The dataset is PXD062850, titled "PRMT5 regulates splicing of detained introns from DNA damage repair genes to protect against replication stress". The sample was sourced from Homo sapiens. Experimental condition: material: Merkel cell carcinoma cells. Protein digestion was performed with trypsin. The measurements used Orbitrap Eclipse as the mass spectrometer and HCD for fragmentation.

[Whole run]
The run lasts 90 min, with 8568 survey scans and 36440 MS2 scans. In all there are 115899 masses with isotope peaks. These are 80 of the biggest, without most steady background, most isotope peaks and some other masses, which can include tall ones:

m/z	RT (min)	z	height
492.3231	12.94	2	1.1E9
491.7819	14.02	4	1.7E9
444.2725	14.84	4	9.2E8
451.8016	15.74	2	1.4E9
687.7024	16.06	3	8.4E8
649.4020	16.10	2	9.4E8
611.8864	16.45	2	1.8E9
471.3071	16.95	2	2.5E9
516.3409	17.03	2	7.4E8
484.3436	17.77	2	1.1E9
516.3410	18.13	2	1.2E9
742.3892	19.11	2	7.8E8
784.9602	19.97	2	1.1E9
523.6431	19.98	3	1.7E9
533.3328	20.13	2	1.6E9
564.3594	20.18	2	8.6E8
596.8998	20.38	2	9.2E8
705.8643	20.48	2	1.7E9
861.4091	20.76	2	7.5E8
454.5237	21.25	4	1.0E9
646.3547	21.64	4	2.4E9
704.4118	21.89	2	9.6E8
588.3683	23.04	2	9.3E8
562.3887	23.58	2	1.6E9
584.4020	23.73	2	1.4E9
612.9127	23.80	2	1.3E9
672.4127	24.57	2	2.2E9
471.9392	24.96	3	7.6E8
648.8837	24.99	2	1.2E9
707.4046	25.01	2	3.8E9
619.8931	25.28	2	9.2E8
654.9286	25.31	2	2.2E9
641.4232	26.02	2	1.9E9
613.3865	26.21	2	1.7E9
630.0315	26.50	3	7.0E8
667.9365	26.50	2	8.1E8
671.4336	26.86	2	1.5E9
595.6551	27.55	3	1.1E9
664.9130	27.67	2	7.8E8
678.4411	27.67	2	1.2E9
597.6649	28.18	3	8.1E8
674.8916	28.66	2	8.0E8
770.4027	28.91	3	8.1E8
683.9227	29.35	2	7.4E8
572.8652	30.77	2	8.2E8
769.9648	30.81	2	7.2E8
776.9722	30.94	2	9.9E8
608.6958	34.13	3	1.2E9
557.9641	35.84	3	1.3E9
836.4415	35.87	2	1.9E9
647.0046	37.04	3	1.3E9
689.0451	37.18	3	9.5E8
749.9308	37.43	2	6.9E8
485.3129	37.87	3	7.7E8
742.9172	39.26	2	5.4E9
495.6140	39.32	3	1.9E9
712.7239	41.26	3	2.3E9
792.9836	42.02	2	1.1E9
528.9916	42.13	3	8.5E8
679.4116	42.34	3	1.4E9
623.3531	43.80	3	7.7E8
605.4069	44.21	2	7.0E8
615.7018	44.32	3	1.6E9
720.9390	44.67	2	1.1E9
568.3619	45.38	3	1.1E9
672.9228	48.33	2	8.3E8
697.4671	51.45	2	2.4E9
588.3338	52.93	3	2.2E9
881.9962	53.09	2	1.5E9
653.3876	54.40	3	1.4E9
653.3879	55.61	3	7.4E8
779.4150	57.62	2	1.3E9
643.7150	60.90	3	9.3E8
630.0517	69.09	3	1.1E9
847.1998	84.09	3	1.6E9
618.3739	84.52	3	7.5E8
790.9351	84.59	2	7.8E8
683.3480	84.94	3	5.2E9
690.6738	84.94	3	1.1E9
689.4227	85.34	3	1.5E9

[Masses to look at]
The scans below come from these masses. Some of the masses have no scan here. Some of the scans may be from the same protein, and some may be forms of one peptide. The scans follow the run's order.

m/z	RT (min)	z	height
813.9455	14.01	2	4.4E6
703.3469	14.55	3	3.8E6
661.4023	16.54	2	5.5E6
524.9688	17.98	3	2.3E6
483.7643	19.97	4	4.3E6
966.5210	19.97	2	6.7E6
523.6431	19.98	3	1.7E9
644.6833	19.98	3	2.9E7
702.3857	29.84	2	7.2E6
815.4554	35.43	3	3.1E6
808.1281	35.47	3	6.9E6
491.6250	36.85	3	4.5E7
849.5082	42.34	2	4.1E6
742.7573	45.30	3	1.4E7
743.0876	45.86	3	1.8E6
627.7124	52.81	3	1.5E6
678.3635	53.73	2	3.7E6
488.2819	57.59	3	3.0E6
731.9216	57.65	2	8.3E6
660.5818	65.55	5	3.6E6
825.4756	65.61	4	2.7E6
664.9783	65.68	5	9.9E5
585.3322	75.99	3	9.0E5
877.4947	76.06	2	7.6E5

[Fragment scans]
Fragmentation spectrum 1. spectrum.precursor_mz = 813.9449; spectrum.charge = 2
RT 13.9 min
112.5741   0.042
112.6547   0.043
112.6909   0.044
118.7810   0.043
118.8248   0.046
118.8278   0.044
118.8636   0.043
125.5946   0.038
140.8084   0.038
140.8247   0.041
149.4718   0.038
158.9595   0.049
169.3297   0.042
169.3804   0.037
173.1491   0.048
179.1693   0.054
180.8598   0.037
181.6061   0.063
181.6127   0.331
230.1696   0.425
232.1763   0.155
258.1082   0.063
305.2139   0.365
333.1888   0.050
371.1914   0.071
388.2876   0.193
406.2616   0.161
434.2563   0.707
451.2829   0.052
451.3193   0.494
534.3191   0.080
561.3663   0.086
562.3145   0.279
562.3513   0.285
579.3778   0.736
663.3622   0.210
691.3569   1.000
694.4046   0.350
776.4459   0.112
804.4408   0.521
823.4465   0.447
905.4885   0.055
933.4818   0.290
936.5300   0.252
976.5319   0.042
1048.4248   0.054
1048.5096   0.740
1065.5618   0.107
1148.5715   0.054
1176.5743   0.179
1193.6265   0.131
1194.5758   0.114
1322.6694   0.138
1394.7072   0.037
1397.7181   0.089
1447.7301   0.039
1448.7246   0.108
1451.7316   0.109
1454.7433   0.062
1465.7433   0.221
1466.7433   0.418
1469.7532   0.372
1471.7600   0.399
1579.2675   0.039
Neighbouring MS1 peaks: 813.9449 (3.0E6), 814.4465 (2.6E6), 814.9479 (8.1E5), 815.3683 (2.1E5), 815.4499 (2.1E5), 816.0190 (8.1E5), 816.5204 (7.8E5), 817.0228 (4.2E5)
Interpreted peaks:
451.3193 y1
579.3778 y2
694.4046 y3
823.4465 y4
936.5300 y5
1193.6265 y7
434.2563 b1
562.3145 b2
691.3569 b3
804.4408 b4
933.4818 b5
1048.5096 b6
1176.5743 b7
561.3663 y2-H2O
562.3513 y2-NH3
406.2616 a1
534.3191 a2
663.3622 a3
776.4459 a4
905.4885 a5
1148.5715 a7
258.1082 int(QE)
371.1914 int(QEI)
305.2139 tag ion
Ranked matches:
1) (tmtpro)-EQEIEDQK(tmtpro) (prob. 99%)

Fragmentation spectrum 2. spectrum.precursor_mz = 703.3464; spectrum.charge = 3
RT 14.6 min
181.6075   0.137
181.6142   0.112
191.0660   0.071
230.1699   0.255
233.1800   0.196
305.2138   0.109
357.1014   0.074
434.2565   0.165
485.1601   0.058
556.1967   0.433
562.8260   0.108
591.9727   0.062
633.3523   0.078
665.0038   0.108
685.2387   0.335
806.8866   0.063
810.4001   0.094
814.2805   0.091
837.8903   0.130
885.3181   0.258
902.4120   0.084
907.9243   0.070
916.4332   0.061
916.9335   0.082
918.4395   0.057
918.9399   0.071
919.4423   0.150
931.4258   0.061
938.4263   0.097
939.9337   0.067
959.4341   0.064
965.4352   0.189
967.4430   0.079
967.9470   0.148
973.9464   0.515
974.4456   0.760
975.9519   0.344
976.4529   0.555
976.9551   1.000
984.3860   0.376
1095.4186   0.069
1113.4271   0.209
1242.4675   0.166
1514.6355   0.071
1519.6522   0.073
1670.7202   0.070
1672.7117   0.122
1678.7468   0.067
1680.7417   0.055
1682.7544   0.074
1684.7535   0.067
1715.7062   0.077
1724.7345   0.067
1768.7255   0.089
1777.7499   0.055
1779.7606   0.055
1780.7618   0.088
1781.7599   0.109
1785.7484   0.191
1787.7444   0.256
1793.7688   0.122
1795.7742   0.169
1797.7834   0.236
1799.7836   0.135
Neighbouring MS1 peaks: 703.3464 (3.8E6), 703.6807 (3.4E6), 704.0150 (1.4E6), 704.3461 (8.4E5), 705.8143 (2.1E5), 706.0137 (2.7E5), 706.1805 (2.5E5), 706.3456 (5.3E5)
Interpreted peaks: -
Ranked matches: no confident match

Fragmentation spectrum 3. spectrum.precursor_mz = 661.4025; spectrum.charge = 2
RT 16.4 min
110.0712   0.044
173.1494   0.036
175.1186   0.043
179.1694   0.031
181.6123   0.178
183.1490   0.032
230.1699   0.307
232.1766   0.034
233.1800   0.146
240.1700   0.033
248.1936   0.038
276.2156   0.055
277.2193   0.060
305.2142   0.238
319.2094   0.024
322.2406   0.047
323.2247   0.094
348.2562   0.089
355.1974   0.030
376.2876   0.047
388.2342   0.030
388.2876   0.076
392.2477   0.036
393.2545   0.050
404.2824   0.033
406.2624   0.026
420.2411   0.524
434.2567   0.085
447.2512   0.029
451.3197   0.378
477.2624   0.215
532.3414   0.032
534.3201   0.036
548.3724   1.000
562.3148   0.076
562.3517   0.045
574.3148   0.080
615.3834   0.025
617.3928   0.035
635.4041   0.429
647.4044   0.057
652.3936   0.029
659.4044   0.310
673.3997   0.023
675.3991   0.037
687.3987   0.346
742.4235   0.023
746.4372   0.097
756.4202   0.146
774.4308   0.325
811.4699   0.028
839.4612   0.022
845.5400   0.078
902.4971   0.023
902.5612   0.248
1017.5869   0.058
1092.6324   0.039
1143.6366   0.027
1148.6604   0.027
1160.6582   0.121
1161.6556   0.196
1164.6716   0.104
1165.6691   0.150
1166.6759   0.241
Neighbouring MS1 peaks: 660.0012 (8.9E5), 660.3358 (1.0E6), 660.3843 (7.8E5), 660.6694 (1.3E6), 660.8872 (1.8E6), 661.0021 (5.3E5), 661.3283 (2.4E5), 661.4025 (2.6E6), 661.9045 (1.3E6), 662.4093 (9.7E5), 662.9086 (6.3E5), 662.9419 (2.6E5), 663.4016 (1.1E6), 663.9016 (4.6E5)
Interpreted peaks:
451.3197 y1
548.3724 y2
635.4041 y3
845.5400 y5
902.5612 y6
420.2411 b1
477.2624 b2
574.3148 b3
687.3987 b4
774.4308 b5
617.3928 y3-H2O
756.4202 b5-H2O
392.2477 a1
659.4044 a4
746.4372 a5
652.3936 precursor-H2O^2+
355.1974 int(GPIS)
305.2142 tag ion
Ranked matches:
1) (tmtpro)-DGPISPK(tmtpro) (prob. 99%)

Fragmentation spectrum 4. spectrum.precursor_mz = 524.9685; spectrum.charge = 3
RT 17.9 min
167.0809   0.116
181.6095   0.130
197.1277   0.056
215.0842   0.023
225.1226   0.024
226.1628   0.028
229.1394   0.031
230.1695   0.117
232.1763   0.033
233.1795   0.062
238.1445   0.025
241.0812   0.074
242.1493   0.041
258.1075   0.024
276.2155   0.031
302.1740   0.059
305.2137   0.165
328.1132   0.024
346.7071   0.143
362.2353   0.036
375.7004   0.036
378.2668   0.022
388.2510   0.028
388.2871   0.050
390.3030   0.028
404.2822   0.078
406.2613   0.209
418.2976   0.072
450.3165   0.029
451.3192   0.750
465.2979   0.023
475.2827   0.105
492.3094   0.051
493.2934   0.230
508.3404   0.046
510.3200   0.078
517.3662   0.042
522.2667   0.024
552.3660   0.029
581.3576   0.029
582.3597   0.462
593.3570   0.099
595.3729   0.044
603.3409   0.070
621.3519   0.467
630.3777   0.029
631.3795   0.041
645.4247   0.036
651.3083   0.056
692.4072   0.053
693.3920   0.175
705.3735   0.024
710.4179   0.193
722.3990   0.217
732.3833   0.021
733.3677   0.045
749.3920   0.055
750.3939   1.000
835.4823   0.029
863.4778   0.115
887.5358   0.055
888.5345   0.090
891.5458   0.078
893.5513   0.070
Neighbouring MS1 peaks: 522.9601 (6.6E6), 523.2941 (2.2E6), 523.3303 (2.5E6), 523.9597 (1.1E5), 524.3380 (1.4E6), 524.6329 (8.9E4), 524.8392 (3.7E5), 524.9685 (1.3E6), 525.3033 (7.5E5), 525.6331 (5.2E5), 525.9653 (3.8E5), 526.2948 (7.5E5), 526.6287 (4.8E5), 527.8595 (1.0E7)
Interpreted peaks:
451.3192 y1
226.1628 y1^2+
582.3597 y2
710.4179 y3
406.2613 b1
493.2934 b2
621.3519 b3
750.3939 b4
863.4778 b5
692.4072 y3-H2O
693.3920 y3-NH3
475.2827 b2-H2O
603.3409 b3-H2O
732.3833 b4-H2O
733.3677 b4-NH3
378.2668 a1
465.2979 a2
593.3570 a3
722.3990 a4
835.4823 a5
242.1493 int(LQ)
258.1075 int(QE)
305.2137 tag ion
Ranked matches:
1) (tmtpro)-TSQELQMK(tmtpro) (prob. 65%)
2) (tmtpro)-TSQEIQMK(tmtpro) (prob. 30%)
The I/L forms fit the peaks equally well.

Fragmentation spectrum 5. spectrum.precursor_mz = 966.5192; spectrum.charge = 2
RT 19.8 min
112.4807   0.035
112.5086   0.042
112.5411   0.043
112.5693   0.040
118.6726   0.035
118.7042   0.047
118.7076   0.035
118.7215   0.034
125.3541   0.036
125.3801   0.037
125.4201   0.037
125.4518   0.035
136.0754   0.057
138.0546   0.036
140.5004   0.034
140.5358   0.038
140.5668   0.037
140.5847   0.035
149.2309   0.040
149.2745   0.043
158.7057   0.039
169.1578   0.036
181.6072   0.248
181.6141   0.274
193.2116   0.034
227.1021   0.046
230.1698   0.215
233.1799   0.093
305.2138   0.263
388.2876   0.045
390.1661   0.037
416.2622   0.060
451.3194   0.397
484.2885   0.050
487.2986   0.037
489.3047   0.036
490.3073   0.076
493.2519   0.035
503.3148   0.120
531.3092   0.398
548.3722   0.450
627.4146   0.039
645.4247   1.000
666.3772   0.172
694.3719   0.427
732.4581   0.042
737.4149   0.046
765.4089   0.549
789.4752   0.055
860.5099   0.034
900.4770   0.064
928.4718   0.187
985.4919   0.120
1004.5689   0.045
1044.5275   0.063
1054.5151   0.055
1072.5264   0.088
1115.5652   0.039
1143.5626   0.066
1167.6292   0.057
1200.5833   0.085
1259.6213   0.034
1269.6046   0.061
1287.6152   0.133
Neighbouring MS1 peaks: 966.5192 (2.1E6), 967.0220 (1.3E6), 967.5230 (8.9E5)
Interpreted peaks:
451.3194 y1
548.3722 y2
645.4247 y3
732.4581 y4
789.4752 y5
860.5099 y6
1004.5689 y8
1167.6292 y9
531.3092 b2
694.3719 b3
765.4089 b4
928.4718 b5
985.4919 b6
1072.5264 b7
1143.5626 b8
1200.5833 b9
1287.6152 b10
627.4146 y3-H2O
1054.5151 b7-H2O
1269.6046 b10-H2O
503.3148 a2
666.3772 a3
737.4149 a4
900.4770 a5
1044.5275 a7
1115.5652 a8
1259.6213 a10
136.0754 immonium Y
305.2138 tag ion
Ranked matches:
1) (tmtpro)-PEYAYGSAGSPPK(tmtpro) (prob. 99%)

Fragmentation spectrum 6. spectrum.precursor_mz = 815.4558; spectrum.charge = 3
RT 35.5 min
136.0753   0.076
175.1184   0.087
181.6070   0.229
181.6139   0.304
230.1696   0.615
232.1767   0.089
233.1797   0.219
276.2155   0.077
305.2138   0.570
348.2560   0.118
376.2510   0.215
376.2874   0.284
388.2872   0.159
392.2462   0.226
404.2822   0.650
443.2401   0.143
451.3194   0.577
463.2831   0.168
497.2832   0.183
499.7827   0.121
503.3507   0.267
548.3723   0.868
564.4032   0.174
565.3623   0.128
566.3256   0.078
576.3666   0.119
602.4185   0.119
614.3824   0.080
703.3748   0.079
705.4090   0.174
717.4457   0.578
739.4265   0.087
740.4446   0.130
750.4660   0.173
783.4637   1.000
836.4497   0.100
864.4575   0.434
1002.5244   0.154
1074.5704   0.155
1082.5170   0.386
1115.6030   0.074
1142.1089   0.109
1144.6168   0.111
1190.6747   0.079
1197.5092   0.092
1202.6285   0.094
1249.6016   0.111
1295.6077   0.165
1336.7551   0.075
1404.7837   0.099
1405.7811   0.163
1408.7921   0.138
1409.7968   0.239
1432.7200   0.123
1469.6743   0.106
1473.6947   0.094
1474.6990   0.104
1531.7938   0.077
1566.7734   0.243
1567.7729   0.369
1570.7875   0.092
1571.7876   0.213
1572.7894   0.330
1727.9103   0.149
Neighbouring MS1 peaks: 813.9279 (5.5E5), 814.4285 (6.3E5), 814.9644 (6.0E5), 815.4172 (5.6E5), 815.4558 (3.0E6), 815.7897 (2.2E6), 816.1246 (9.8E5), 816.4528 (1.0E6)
Interpreted peaks: -
Ranked matches: unassigned

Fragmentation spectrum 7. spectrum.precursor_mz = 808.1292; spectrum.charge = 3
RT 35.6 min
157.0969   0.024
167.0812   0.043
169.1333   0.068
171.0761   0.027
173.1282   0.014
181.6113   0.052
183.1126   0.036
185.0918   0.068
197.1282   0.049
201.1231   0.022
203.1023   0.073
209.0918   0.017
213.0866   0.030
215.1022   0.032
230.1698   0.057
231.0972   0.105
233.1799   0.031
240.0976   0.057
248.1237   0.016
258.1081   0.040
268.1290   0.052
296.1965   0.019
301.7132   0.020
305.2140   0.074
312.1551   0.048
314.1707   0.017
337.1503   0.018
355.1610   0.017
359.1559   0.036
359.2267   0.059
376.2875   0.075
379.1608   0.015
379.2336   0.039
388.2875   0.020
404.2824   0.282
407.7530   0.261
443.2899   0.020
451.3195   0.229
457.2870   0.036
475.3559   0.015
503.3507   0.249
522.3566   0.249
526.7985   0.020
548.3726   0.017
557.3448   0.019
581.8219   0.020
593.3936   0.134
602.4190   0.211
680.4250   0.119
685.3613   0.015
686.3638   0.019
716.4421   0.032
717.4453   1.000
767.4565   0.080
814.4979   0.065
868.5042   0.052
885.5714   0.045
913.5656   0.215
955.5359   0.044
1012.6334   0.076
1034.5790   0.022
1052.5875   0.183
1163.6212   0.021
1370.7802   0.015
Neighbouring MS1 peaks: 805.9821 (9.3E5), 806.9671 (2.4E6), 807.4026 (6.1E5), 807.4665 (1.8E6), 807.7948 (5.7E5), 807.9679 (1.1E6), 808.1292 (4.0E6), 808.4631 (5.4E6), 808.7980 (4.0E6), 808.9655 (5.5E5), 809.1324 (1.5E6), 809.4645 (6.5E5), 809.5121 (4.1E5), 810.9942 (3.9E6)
Interpreted peaks:
451.3195 y1
522.3566 y2
593.3936 y3
680.4250 y4
767.4565 y5
868.5042 y6
955.5359 y7
1052.5875 y8
526.7985 y8^2+
404.2824 b1
503.3507 b2
602.4190 b3
717.4453 b4
814.4979 b5
913.5656 b6
1012.6334 b7
1370.7802 b10
1034.5790 y8-H2O
1163.6212 y9-NH3
581.8219 y9-H2O^2+
376.2875 a1
475.3559 a2
885.5714 a6
157.0969 int(PS-CO)
167.0812 int(PS-H2O)
169.1333 int(PV-CO)
173.1282 int(VT-CO)
183.1126 int(VT-H2O)
185.0918 int(PS)
197.1282 int(PV)
201.1231 int(VT)
203.1023 int(TE-CO)
213.0866 int(DP)
215.1022 int(VD)
231.0972 int(TE)
240.0976 int(EQ-H2O)
258.1081 int(EQ)
296.1965 int(PVV)
312.1551 int(VDP)
314.1707 int(VVD)
337.1503 int(EQP-H2O)
355.1610 int(EQP)
359.1559 int(TEQ)
305.2140 tag ion
Ranked matches:
1) (tmtpro)-VVVDPVVTEQPSTSSAAK(tmtpro) (prob. 99%)

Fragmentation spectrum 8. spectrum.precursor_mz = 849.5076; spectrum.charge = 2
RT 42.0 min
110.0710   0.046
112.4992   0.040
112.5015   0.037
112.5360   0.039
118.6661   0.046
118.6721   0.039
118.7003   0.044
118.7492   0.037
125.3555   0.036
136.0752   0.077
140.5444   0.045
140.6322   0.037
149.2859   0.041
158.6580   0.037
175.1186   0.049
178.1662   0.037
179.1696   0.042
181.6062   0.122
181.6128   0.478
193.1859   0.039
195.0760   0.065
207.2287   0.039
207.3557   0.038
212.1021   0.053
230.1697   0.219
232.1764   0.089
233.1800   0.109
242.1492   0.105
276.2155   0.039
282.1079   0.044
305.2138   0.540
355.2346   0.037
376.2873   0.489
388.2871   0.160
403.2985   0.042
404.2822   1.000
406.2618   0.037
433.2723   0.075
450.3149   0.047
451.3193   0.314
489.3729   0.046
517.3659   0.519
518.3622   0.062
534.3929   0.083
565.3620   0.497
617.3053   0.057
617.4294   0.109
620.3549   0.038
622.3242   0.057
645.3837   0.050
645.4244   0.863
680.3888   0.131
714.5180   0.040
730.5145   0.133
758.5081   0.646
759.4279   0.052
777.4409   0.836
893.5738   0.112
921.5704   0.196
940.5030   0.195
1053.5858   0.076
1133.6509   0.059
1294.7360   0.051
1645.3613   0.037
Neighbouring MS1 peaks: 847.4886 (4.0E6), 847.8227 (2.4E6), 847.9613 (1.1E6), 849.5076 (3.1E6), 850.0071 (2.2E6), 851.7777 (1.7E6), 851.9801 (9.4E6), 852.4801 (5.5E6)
Interpreted peaks:
451.3193 y1
565.3620 y2
680.3888 y3
777.4409 y4
940.5030 y5
1053.5858 y6
1294.7360 y8
404.2822 b1
517.3659 b2
645.4244 b3
758.5081 b4
921.5704 b5
1133.6509 b7
759.4279 y4-H2O
376.2873 a1
489.3729 a2
617.4294 a3
730.5145 a4
893.5738 a5
242.1492 int(LQ)
355.2346 int(LQL)
136.0752 immonium Y
305.2138 tag ion
Ranked matches:
1) (tmtpro)-VLQLYPN(deam)NK(tmtpro) (prob. 99%)

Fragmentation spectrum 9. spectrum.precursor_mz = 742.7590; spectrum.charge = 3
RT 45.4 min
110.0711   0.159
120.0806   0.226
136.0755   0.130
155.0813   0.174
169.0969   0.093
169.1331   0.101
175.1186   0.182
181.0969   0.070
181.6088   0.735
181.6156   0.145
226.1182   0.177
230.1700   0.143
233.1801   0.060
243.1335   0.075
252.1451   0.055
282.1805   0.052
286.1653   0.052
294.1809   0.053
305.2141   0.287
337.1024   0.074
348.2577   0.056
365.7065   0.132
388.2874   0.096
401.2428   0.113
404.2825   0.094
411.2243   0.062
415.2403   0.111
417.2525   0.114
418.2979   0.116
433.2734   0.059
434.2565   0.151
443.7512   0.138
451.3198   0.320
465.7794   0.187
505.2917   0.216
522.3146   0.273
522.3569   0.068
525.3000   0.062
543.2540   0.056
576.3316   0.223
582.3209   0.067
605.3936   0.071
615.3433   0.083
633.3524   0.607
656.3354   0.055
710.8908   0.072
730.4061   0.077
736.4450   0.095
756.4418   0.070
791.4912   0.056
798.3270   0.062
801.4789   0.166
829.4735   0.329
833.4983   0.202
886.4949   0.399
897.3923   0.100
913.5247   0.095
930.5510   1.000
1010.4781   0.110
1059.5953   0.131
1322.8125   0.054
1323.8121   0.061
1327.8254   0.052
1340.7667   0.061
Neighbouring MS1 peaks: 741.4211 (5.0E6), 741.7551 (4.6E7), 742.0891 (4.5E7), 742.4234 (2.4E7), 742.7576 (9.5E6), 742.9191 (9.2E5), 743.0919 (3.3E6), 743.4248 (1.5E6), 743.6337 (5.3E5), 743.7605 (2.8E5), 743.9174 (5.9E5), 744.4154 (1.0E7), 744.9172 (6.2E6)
Interpreted peaks:
175.1186 y1
522.3146 y4
736.4450 y6
833.4983 y7
417.2525 y7^2+
930.5510 y8
465.7794 y8^2+
1059.5953 y9
1340.7667 y12
434.2565 b1
505.2917 b2
576.3316 b3
633.3524 b4
730.4061 b5
829.4735 b6
886.4949 b7
913.5247 y8-NH3
615.3433 b4-H2O
801.4789 a6
155.0813 int(GP)
169.0969 int(PA)
226.1182 int(AGP)
243.1335 int(LE)
282.1805 int(PAL)
411.2243 int(PALE)
110.0711 immonium H
305.2141 tag ion
Ranked matches:
1) (tmtpro)-EAAGPVGPALEPPTLPLHR (prob. 99%)

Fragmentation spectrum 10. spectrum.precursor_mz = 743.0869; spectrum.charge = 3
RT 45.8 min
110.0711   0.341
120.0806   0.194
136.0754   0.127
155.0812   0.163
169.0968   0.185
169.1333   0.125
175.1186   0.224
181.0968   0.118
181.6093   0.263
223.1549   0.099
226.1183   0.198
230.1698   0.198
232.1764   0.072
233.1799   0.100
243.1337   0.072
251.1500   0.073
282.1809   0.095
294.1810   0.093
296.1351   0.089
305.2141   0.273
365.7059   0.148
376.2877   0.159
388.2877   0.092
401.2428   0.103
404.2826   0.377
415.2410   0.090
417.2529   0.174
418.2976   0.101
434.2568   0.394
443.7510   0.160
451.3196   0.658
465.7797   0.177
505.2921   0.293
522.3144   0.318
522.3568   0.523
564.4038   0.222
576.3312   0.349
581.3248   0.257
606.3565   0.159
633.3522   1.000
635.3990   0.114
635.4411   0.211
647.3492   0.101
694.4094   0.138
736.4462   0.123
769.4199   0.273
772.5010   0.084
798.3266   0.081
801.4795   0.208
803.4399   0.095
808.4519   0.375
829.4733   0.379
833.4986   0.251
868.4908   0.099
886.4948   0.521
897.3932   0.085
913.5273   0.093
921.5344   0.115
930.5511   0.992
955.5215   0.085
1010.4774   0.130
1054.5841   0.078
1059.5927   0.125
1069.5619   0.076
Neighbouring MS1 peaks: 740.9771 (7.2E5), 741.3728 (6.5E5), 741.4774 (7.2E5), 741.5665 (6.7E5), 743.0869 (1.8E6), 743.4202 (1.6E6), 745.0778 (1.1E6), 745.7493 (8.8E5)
Interpreted peaks:
175.1186 y1
522.3144 y4
635.3990 y5
736.4462 y6
833.4986 y7
417.2529 y7^2+
930.5511 y8
465.7797 y8^2+
1059.5927 y9
434.2568 b1
505.2921 b2
576.3312 b3
633.3522 b4
829.4733 b6
886.4948 b7
1054.5841 b9
913.5273 y8-NH3
868.4908 b7-H2O
801.4795 a6
155.0812 int(GP)
169.0968 int(PA)
223.1549 int(LH-CO)
226.1183 int(AGP)
243.1337 int(LE)
251.1500 int(LH)
282.1809 int(PAL)
110.0711 immonium H
305.2141 tag ion
Ranked matches:
1) (tmtpro)-EAAGPVGPALEPPTLPLHR isolated at M+1 (prob. 90%)

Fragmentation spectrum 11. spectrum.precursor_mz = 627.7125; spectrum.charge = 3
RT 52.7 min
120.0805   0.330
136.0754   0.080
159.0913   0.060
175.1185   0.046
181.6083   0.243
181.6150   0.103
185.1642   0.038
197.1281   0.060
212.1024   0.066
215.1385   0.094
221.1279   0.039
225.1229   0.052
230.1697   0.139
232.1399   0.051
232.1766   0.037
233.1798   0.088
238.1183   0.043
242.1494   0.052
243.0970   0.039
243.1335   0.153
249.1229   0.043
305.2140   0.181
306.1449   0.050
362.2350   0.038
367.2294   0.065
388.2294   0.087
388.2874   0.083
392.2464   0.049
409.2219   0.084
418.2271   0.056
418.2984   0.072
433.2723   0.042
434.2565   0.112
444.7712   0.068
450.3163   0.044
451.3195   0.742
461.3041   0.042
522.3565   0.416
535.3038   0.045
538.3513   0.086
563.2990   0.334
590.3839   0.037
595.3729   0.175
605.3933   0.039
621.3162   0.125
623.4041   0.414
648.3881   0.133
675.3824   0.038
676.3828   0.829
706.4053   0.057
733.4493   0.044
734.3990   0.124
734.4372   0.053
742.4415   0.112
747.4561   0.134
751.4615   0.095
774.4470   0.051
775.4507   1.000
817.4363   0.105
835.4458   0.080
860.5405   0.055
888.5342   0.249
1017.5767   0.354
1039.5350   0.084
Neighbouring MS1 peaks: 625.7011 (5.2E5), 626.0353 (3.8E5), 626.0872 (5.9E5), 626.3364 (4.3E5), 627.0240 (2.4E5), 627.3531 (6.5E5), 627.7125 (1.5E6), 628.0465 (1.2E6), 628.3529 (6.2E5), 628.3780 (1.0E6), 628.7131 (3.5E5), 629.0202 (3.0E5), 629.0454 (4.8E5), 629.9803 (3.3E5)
Interpreted peaks:
451.3195 y1
522.3565 y2
623.4041 y3
751.4615 y4
434.2565 b1
563.2990 b2
676.3828 b3
775.4507 b4
888.5342 b5
1017.5767 b6
605.3933 y3-H2O
733.4493 y4-H2O
734.4372 y4-NH3
367.2294 y4-H2O^2+
535.3038 a2
648.3881 a3
747.4561 a4
860.5405 a5
215.1385 int(EL-CO)
225.1229 int(EL-H2O)
242.1494 int(LQ)
243.1335 int(EL)
305.2140 tag ion
Ranked matches:
1) (tmtpro)-EELVLELQTAK(tmtpro) (prob. 99%)

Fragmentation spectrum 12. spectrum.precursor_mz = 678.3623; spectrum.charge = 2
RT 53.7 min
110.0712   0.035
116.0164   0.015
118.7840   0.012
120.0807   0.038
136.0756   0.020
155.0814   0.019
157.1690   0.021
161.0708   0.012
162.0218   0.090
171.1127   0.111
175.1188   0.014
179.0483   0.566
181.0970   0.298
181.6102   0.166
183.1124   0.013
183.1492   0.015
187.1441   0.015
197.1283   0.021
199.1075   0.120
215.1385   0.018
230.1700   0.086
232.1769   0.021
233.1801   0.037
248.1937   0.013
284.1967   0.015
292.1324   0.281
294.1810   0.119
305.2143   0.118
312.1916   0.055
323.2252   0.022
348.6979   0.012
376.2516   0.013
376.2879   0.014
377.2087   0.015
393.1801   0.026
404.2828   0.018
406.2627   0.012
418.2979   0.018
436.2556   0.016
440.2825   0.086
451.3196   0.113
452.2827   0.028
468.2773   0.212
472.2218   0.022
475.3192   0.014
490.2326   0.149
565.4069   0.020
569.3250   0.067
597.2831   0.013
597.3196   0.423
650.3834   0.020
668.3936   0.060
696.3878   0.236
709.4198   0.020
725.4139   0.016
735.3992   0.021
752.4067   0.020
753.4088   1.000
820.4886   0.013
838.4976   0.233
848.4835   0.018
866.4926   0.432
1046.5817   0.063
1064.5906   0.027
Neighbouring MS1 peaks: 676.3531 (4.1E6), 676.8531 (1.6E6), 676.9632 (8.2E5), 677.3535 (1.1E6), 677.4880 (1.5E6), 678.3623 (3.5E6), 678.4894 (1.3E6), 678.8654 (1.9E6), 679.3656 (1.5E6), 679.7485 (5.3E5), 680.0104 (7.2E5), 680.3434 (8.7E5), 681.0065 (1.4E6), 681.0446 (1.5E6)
Interpreted peaks:
179.0483 y1
292.1324 y2
393.1801 y3
490.2326 y4
468.2773 b1
597.3196 b2
696.3878 b3
753.4088 b4
866.4926 b5
1064.5906 b7
472.2218 y4-H2O
735.3992 b4-H2O
848.4835 b5-H2O
1046.5817 b7-H2O
440.2825 a1
569.3250 a2
668.3936 a3
725.4139 a4
838.4976 a5
171.1127 int(GL)
181.0970 int(PT-H2O)
187.1441 int(TL-CO)
197.1283 int(TL-H2O)
199.1075 int(PT)
215.1385 int(TL)
294.1810 int(LPT-H2O)
312.1916 int(LPT)
136.0756 immonium Y
305.2143 tag ion
Ranked matches:
1) (tmtpro)-YEVGLPTLC(cam) (prob. 99%)

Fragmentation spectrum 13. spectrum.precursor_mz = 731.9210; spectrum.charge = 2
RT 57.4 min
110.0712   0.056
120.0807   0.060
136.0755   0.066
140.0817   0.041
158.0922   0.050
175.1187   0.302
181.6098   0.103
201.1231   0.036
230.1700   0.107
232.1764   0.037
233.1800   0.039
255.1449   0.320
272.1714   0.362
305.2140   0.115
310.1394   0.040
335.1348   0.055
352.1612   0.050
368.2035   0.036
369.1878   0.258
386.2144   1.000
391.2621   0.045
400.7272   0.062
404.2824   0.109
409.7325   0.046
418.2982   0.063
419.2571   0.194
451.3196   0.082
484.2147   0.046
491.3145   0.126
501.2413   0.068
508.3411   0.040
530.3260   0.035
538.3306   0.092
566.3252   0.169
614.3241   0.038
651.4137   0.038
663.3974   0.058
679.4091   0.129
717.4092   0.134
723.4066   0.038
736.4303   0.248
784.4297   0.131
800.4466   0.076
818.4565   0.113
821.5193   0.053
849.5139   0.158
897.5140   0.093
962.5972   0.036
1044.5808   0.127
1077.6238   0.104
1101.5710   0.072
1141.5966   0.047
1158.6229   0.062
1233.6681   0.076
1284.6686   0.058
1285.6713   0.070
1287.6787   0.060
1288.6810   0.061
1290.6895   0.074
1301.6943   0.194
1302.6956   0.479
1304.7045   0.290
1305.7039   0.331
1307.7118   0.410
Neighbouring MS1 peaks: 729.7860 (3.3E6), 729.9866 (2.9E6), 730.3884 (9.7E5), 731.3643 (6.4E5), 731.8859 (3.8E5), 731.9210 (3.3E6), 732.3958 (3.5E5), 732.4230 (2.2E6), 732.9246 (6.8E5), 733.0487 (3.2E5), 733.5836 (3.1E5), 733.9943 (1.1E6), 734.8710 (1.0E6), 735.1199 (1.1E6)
Interpreted peaks:
175.1187 y1
272.1714 y2
386.2144 y3
501.2413 y4
614.3241 y5
784.4297 y7
897.5140 y8
1044.5808 y9
419.2571 b1
566.3252 b2
679.4091 b3
736.4303 b4
849.5139 b5
962.5972 b6
1077.6238 b7
158.0922 y1-NH3
255.1449 y2-NH3
368.2035 y3-H2O
369.1878 y3-NH3
484.2147 y4-NH3
391.2621 a1
538.3306 a2
651.4137 a3
821.5193 a5
723.4066 precursor-NH3^2+
120.0807 immonium F
305.2140 tag ion
Ranked matches:
1) (tmtpro)-NFLGLLDNPR (prob. 99%)

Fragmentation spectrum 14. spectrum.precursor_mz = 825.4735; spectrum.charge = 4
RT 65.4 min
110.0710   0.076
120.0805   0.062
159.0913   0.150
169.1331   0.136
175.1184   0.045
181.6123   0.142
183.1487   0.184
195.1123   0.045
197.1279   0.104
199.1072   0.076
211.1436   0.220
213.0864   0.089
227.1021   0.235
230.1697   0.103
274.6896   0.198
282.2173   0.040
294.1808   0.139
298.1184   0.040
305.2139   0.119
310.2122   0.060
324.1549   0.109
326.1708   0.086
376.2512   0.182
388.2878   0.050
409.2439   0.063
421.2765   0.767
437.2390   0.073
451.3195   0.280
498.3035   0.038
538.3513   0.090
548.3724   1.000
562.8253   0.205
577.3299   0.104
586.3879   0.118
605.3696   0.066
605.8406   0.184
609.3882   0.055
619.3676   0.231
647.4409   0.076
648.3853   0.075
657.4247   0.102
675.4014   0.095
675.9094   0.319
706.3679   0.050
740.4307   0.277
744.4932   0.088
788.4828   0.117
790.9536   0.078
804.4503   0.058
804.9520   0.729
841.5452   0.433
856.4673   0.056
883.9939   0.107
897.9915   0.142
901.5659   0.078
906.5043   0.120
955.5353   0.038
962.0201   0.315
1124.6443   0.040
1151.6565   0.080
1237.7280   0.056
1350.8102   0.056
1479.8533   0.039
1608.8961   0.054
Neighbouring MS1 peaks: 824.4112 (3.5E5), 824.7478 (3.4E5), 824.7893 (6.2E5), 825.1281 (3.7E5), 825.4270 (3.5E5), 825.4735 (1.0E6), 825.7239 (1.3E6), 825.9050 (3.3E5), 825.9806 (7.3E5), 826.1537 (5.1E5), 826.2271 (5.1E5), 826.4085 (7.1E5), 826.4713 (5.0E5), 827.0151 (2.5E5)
Interpreted peaks:
451.3195 y1
548.3724 y2
274.6896 y2^2+
647.4409 y3
744.4932 y4
841.5452 y5
421.2765 y5^2+
498.3035 b3^2+
1124.6443 b4
562.8253 b4^2+
1237.7280 b5
619.3676 b5^2+
1350.8102 b6
675.9094 b6^2+
1479.8533 b7
740.4307 b7^2+
1608.8961 b8
804.9520 b8^2+
897.9915 b9^2+
962.0201 b10^2+
169.1331 int(VP-CO)
183.1487 int(PL-CO)
195.1123 int(PP)
197.1279 int(VP)
199.1072 int(PE-CO)
211.1436 int(PL)
227.1021 int(PE)
294.1808 int(VPP)
310.2122 int(PLV)
324.1549 int(PEP)
437.2390 int(PEPL)
159.0913 immonium W
305.2139 tag ion
Ranked matches:
1) (tmtpro)-EK(tmtpro)EELIEEWQPEPLVPPVPK(tmtpro) (prob. 99%)

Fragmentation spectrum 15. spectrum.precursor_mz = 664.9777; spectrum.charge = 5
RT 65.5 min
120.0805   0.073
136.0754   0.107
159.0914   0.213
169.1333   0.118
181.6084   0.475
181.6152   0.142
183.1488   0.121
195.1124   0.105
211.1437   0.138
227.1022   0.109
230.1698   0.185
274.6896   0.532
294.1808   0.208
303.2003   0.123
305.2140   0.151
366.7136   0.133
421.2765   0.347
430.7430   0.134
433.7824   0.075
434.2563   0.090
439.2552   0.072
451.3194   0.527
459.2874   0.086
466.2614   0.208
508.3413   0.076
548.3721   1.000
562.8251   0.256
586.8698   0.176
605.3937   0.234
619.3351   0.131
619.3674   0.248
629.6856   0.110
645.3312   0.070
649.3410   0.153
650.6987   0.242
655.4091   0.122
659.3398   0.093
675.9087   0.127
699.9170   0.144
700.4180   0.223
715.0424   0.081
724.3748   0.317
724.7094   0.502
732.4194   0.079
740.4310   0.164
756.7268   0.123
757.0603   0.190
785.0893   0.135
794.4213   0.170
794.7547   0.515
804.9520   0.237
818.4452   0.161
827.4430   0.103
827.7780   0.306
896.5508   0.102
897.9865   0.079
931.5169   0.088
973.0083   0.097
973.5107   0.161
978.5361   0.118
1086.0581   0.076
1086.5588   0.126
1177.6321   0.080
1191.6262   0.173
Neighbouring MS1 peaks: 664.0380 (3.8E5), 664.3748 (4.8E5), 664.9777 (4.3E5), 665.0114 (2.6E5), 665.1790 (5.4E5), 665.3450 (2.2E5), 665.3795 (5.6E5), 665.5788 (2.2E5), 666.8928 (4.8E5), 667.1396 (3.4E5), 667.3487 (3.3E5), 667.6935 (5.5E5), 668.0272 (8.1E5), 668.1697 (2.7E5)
Compared with scan 14, the neutral mass is about 21.99 Da heavier. Shared peaks include that scan's b6^2+, b7^2+, b8^2+, b9^2+, y1, y2, y2^2+ and y5^2+.
Interpreted peaks:
451.3194 y1
548.3721 y2
274.6896 y2^2+
421.2765 y5^2+
699.9170 y10^2+
434.2563 b1
433.7824 b2^2+
562.8251 b4^2+
619.3674 b5^2+
675.9087 b6^2+
740.4310 b7^2+
804.9520 b8^2+
897.9865 b9^2+
1086.0581 b12^2+
294.1808 int(VPP)
159.0914 immonium W
305.2140 tag ion
700.4180 y10^2+ iso1
1086.5588 b12^2+ iso1
Ranked matches:
1) (tmtpro)-EK(tmtpro)EELIEEWQPEPLVPPVPK(tmtpro) with a sodium ion in place of a proton (+21.982 Da) (unlocalised) (prob. 90%)

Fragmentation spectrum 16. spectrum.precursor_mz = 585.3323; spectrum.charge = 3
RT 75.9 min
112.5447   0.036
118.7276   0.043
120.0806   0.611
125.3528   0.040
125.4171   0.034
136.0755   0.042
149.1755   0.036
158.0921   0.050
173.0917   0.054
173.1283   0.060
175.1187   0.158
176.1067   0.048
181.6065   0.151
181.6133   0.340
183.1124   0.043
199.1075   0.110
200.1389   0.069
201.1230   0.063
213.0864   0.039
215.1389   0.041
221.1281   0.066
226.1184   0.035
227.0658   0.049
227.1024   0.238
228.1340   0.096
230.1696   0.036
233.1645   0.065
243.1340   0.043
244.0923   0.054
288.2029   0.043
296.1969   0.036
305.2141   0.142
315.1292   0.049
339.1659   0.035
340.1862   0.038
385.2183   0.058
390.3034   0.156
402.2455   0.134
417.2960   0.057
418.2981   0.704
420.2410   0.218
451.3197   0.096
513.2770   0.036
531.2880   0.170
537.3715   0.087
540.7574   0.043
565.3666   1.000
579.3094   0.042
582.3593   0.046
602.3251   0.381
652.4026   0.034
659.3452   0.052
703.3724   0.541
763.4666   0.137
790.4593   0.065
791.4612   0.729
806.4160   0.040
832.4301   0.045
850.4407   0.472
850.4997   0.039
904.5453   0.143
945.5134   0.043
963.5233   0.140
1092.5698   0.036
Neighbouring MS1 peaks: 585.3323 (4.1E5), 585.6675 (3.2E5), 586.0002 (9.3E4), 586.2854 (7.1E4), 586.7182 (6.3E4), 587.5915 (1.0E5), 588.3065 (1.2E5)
Interpreted peaks:
175.1187 y1
288.2029 y2
402.2455 y3
531.2880 y4
602.3251 y5
703.3724 y6
850.4407 y7
963.5233 y8
1092.5698 y9
418.2981 b1
565.3666 b2
791.4612 b4
904.5453 b5
158.0921 y1-NH3
385.2183 y3-NH3
513.2770 y4-H2O
832.4301 y7-H2O
945.5134 y8-H2O
390.3034 a1
537.3715 a2
763.4666 a4
173.0917 int(TA)
199.1075 int(PE-CO)
200.1389 int(NL-CO)
215.1389 int(EL-CO)
227.1024 int(PE)
228.1340 int(NL)
243.1340 int(EL)
244.0923 int(EN)
315.1292 int(AEN)
340.1862 int(PEL)
120.0806 immonium F
305.2141 tag ion
Ranked matches:
1) (tmtpro)-LFPELFTAENLR (prob. 99%)

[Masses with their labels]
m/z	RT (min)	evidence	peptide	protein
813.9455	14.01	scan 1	(tmtpro)-EQEIEDQK(tmtpro)	SPTLC1
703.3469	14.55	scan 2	unknown	-
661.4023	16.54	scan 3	(tmtpro)-DGPISPK(tmtpro)	PHIP
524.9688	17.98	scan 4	(tmtpro)-TSQELQMK(tmtpro) (I or L uncertain)	PIK3R2 (or a close relative)
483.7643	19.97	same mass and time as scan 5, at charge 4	(tmtpro)-PEYAYGSAGSPPK(tmtpro)	FKBP4
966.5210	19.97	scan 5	(tmtpro)-PEYAYGSAGSPPK(tmtpro)	FKBP4
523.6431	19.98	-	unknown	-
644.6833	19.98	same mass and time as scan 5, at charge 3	(tmtpro)-PEYAYGSAGSPPK(tmtpro)	FKBP4
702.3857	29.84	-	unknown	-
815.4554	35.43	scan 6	unknown	-
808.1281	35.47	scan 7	(tmtpro)-VVVDPVVTEQPSTSSAAK(tmtpro)	PHIP
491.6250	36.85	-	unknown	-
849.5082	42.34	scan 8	(tmtpro)-VLQLYPN(deam)NK(tmtpro)	FKBP4
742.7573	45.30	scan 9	(tmtpro)-EAAGPVGPALEPPTLPLHR	PIK3R2
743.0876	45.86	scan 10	(tmtpro)-EAAGPVGPALEPPTLPLHR isolated at M+1	PIK3R2
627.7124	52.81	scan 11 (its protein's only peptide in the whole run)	(tmtpro)-EELVLELQTAK(tmtpro)	KIF4A (rests on one peptide)
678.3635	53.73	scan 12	(tmtpro)-YEVGLPTLC(cam)	PHIP
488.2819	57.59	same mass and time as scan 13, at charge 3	(tmtpro)-NFLGLLDNPR	SPTLC1
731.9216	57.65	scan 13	(tmtpro)-NFLGLLDNPR	SPTLC1
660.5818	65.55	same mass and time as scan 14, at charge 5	(tmtpro)-EK(tmtpro)EELIEEWQPEPLVPPVPK(tmtpro)	SPTLC1
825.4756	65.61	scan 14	(tmtpro)-EK(tmtpro)EELIEEWQPEPLVPPVPK(tmtpro)	SPTLC1
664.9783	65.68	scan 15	(tmtpro)-EK(tmtpro)EELIEEWQPEPLVPPVPK(tmtpro) plus a sodium ion in place of a proton (+21.982 Da), site not determined	SPTLC1
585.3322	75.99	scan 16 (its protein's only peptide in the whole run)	(tmtpro)-LFPELFTAENLR	BEND3 (rests on one peptide)
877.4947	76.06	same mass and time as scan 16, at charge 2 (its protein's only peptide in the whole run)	(tmtpro)-LFPELFTAENLR	BEND3 (rests on one peptide)

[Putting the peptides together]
- Scans 1, 13, 14 and 15: 3 peptides of Serine palmitoyltransferase 1 (SPTLC1, O15269). These scans cover residues 56-75, 107-116 and 223-230 of its 473 residues.
- Scans 3, 7 and 12: 3 peptides of PH-interacting protein (PHIP, Q8WWQ0). These scans cover residues 907-913, 1011-1019 and 1511-1528 of its 1821 residues.
- Scans 4, 9 and 10: 2 peptides of Phosphatidylinositol 3-kinase regulatory subunit beta (PIK3R2, O00459). These scans cover residues 200-218 and 470-477 of its 728 residues. 1 of the peptides could also come from a close relative.
- Scans 5 and 8: 2 peptides of Peptidyl-prolyl cis-trans isomerase FKBP4 (FKBP4, Q02790). These scans cover residues 109-121 and 379-387 of its 459 residues.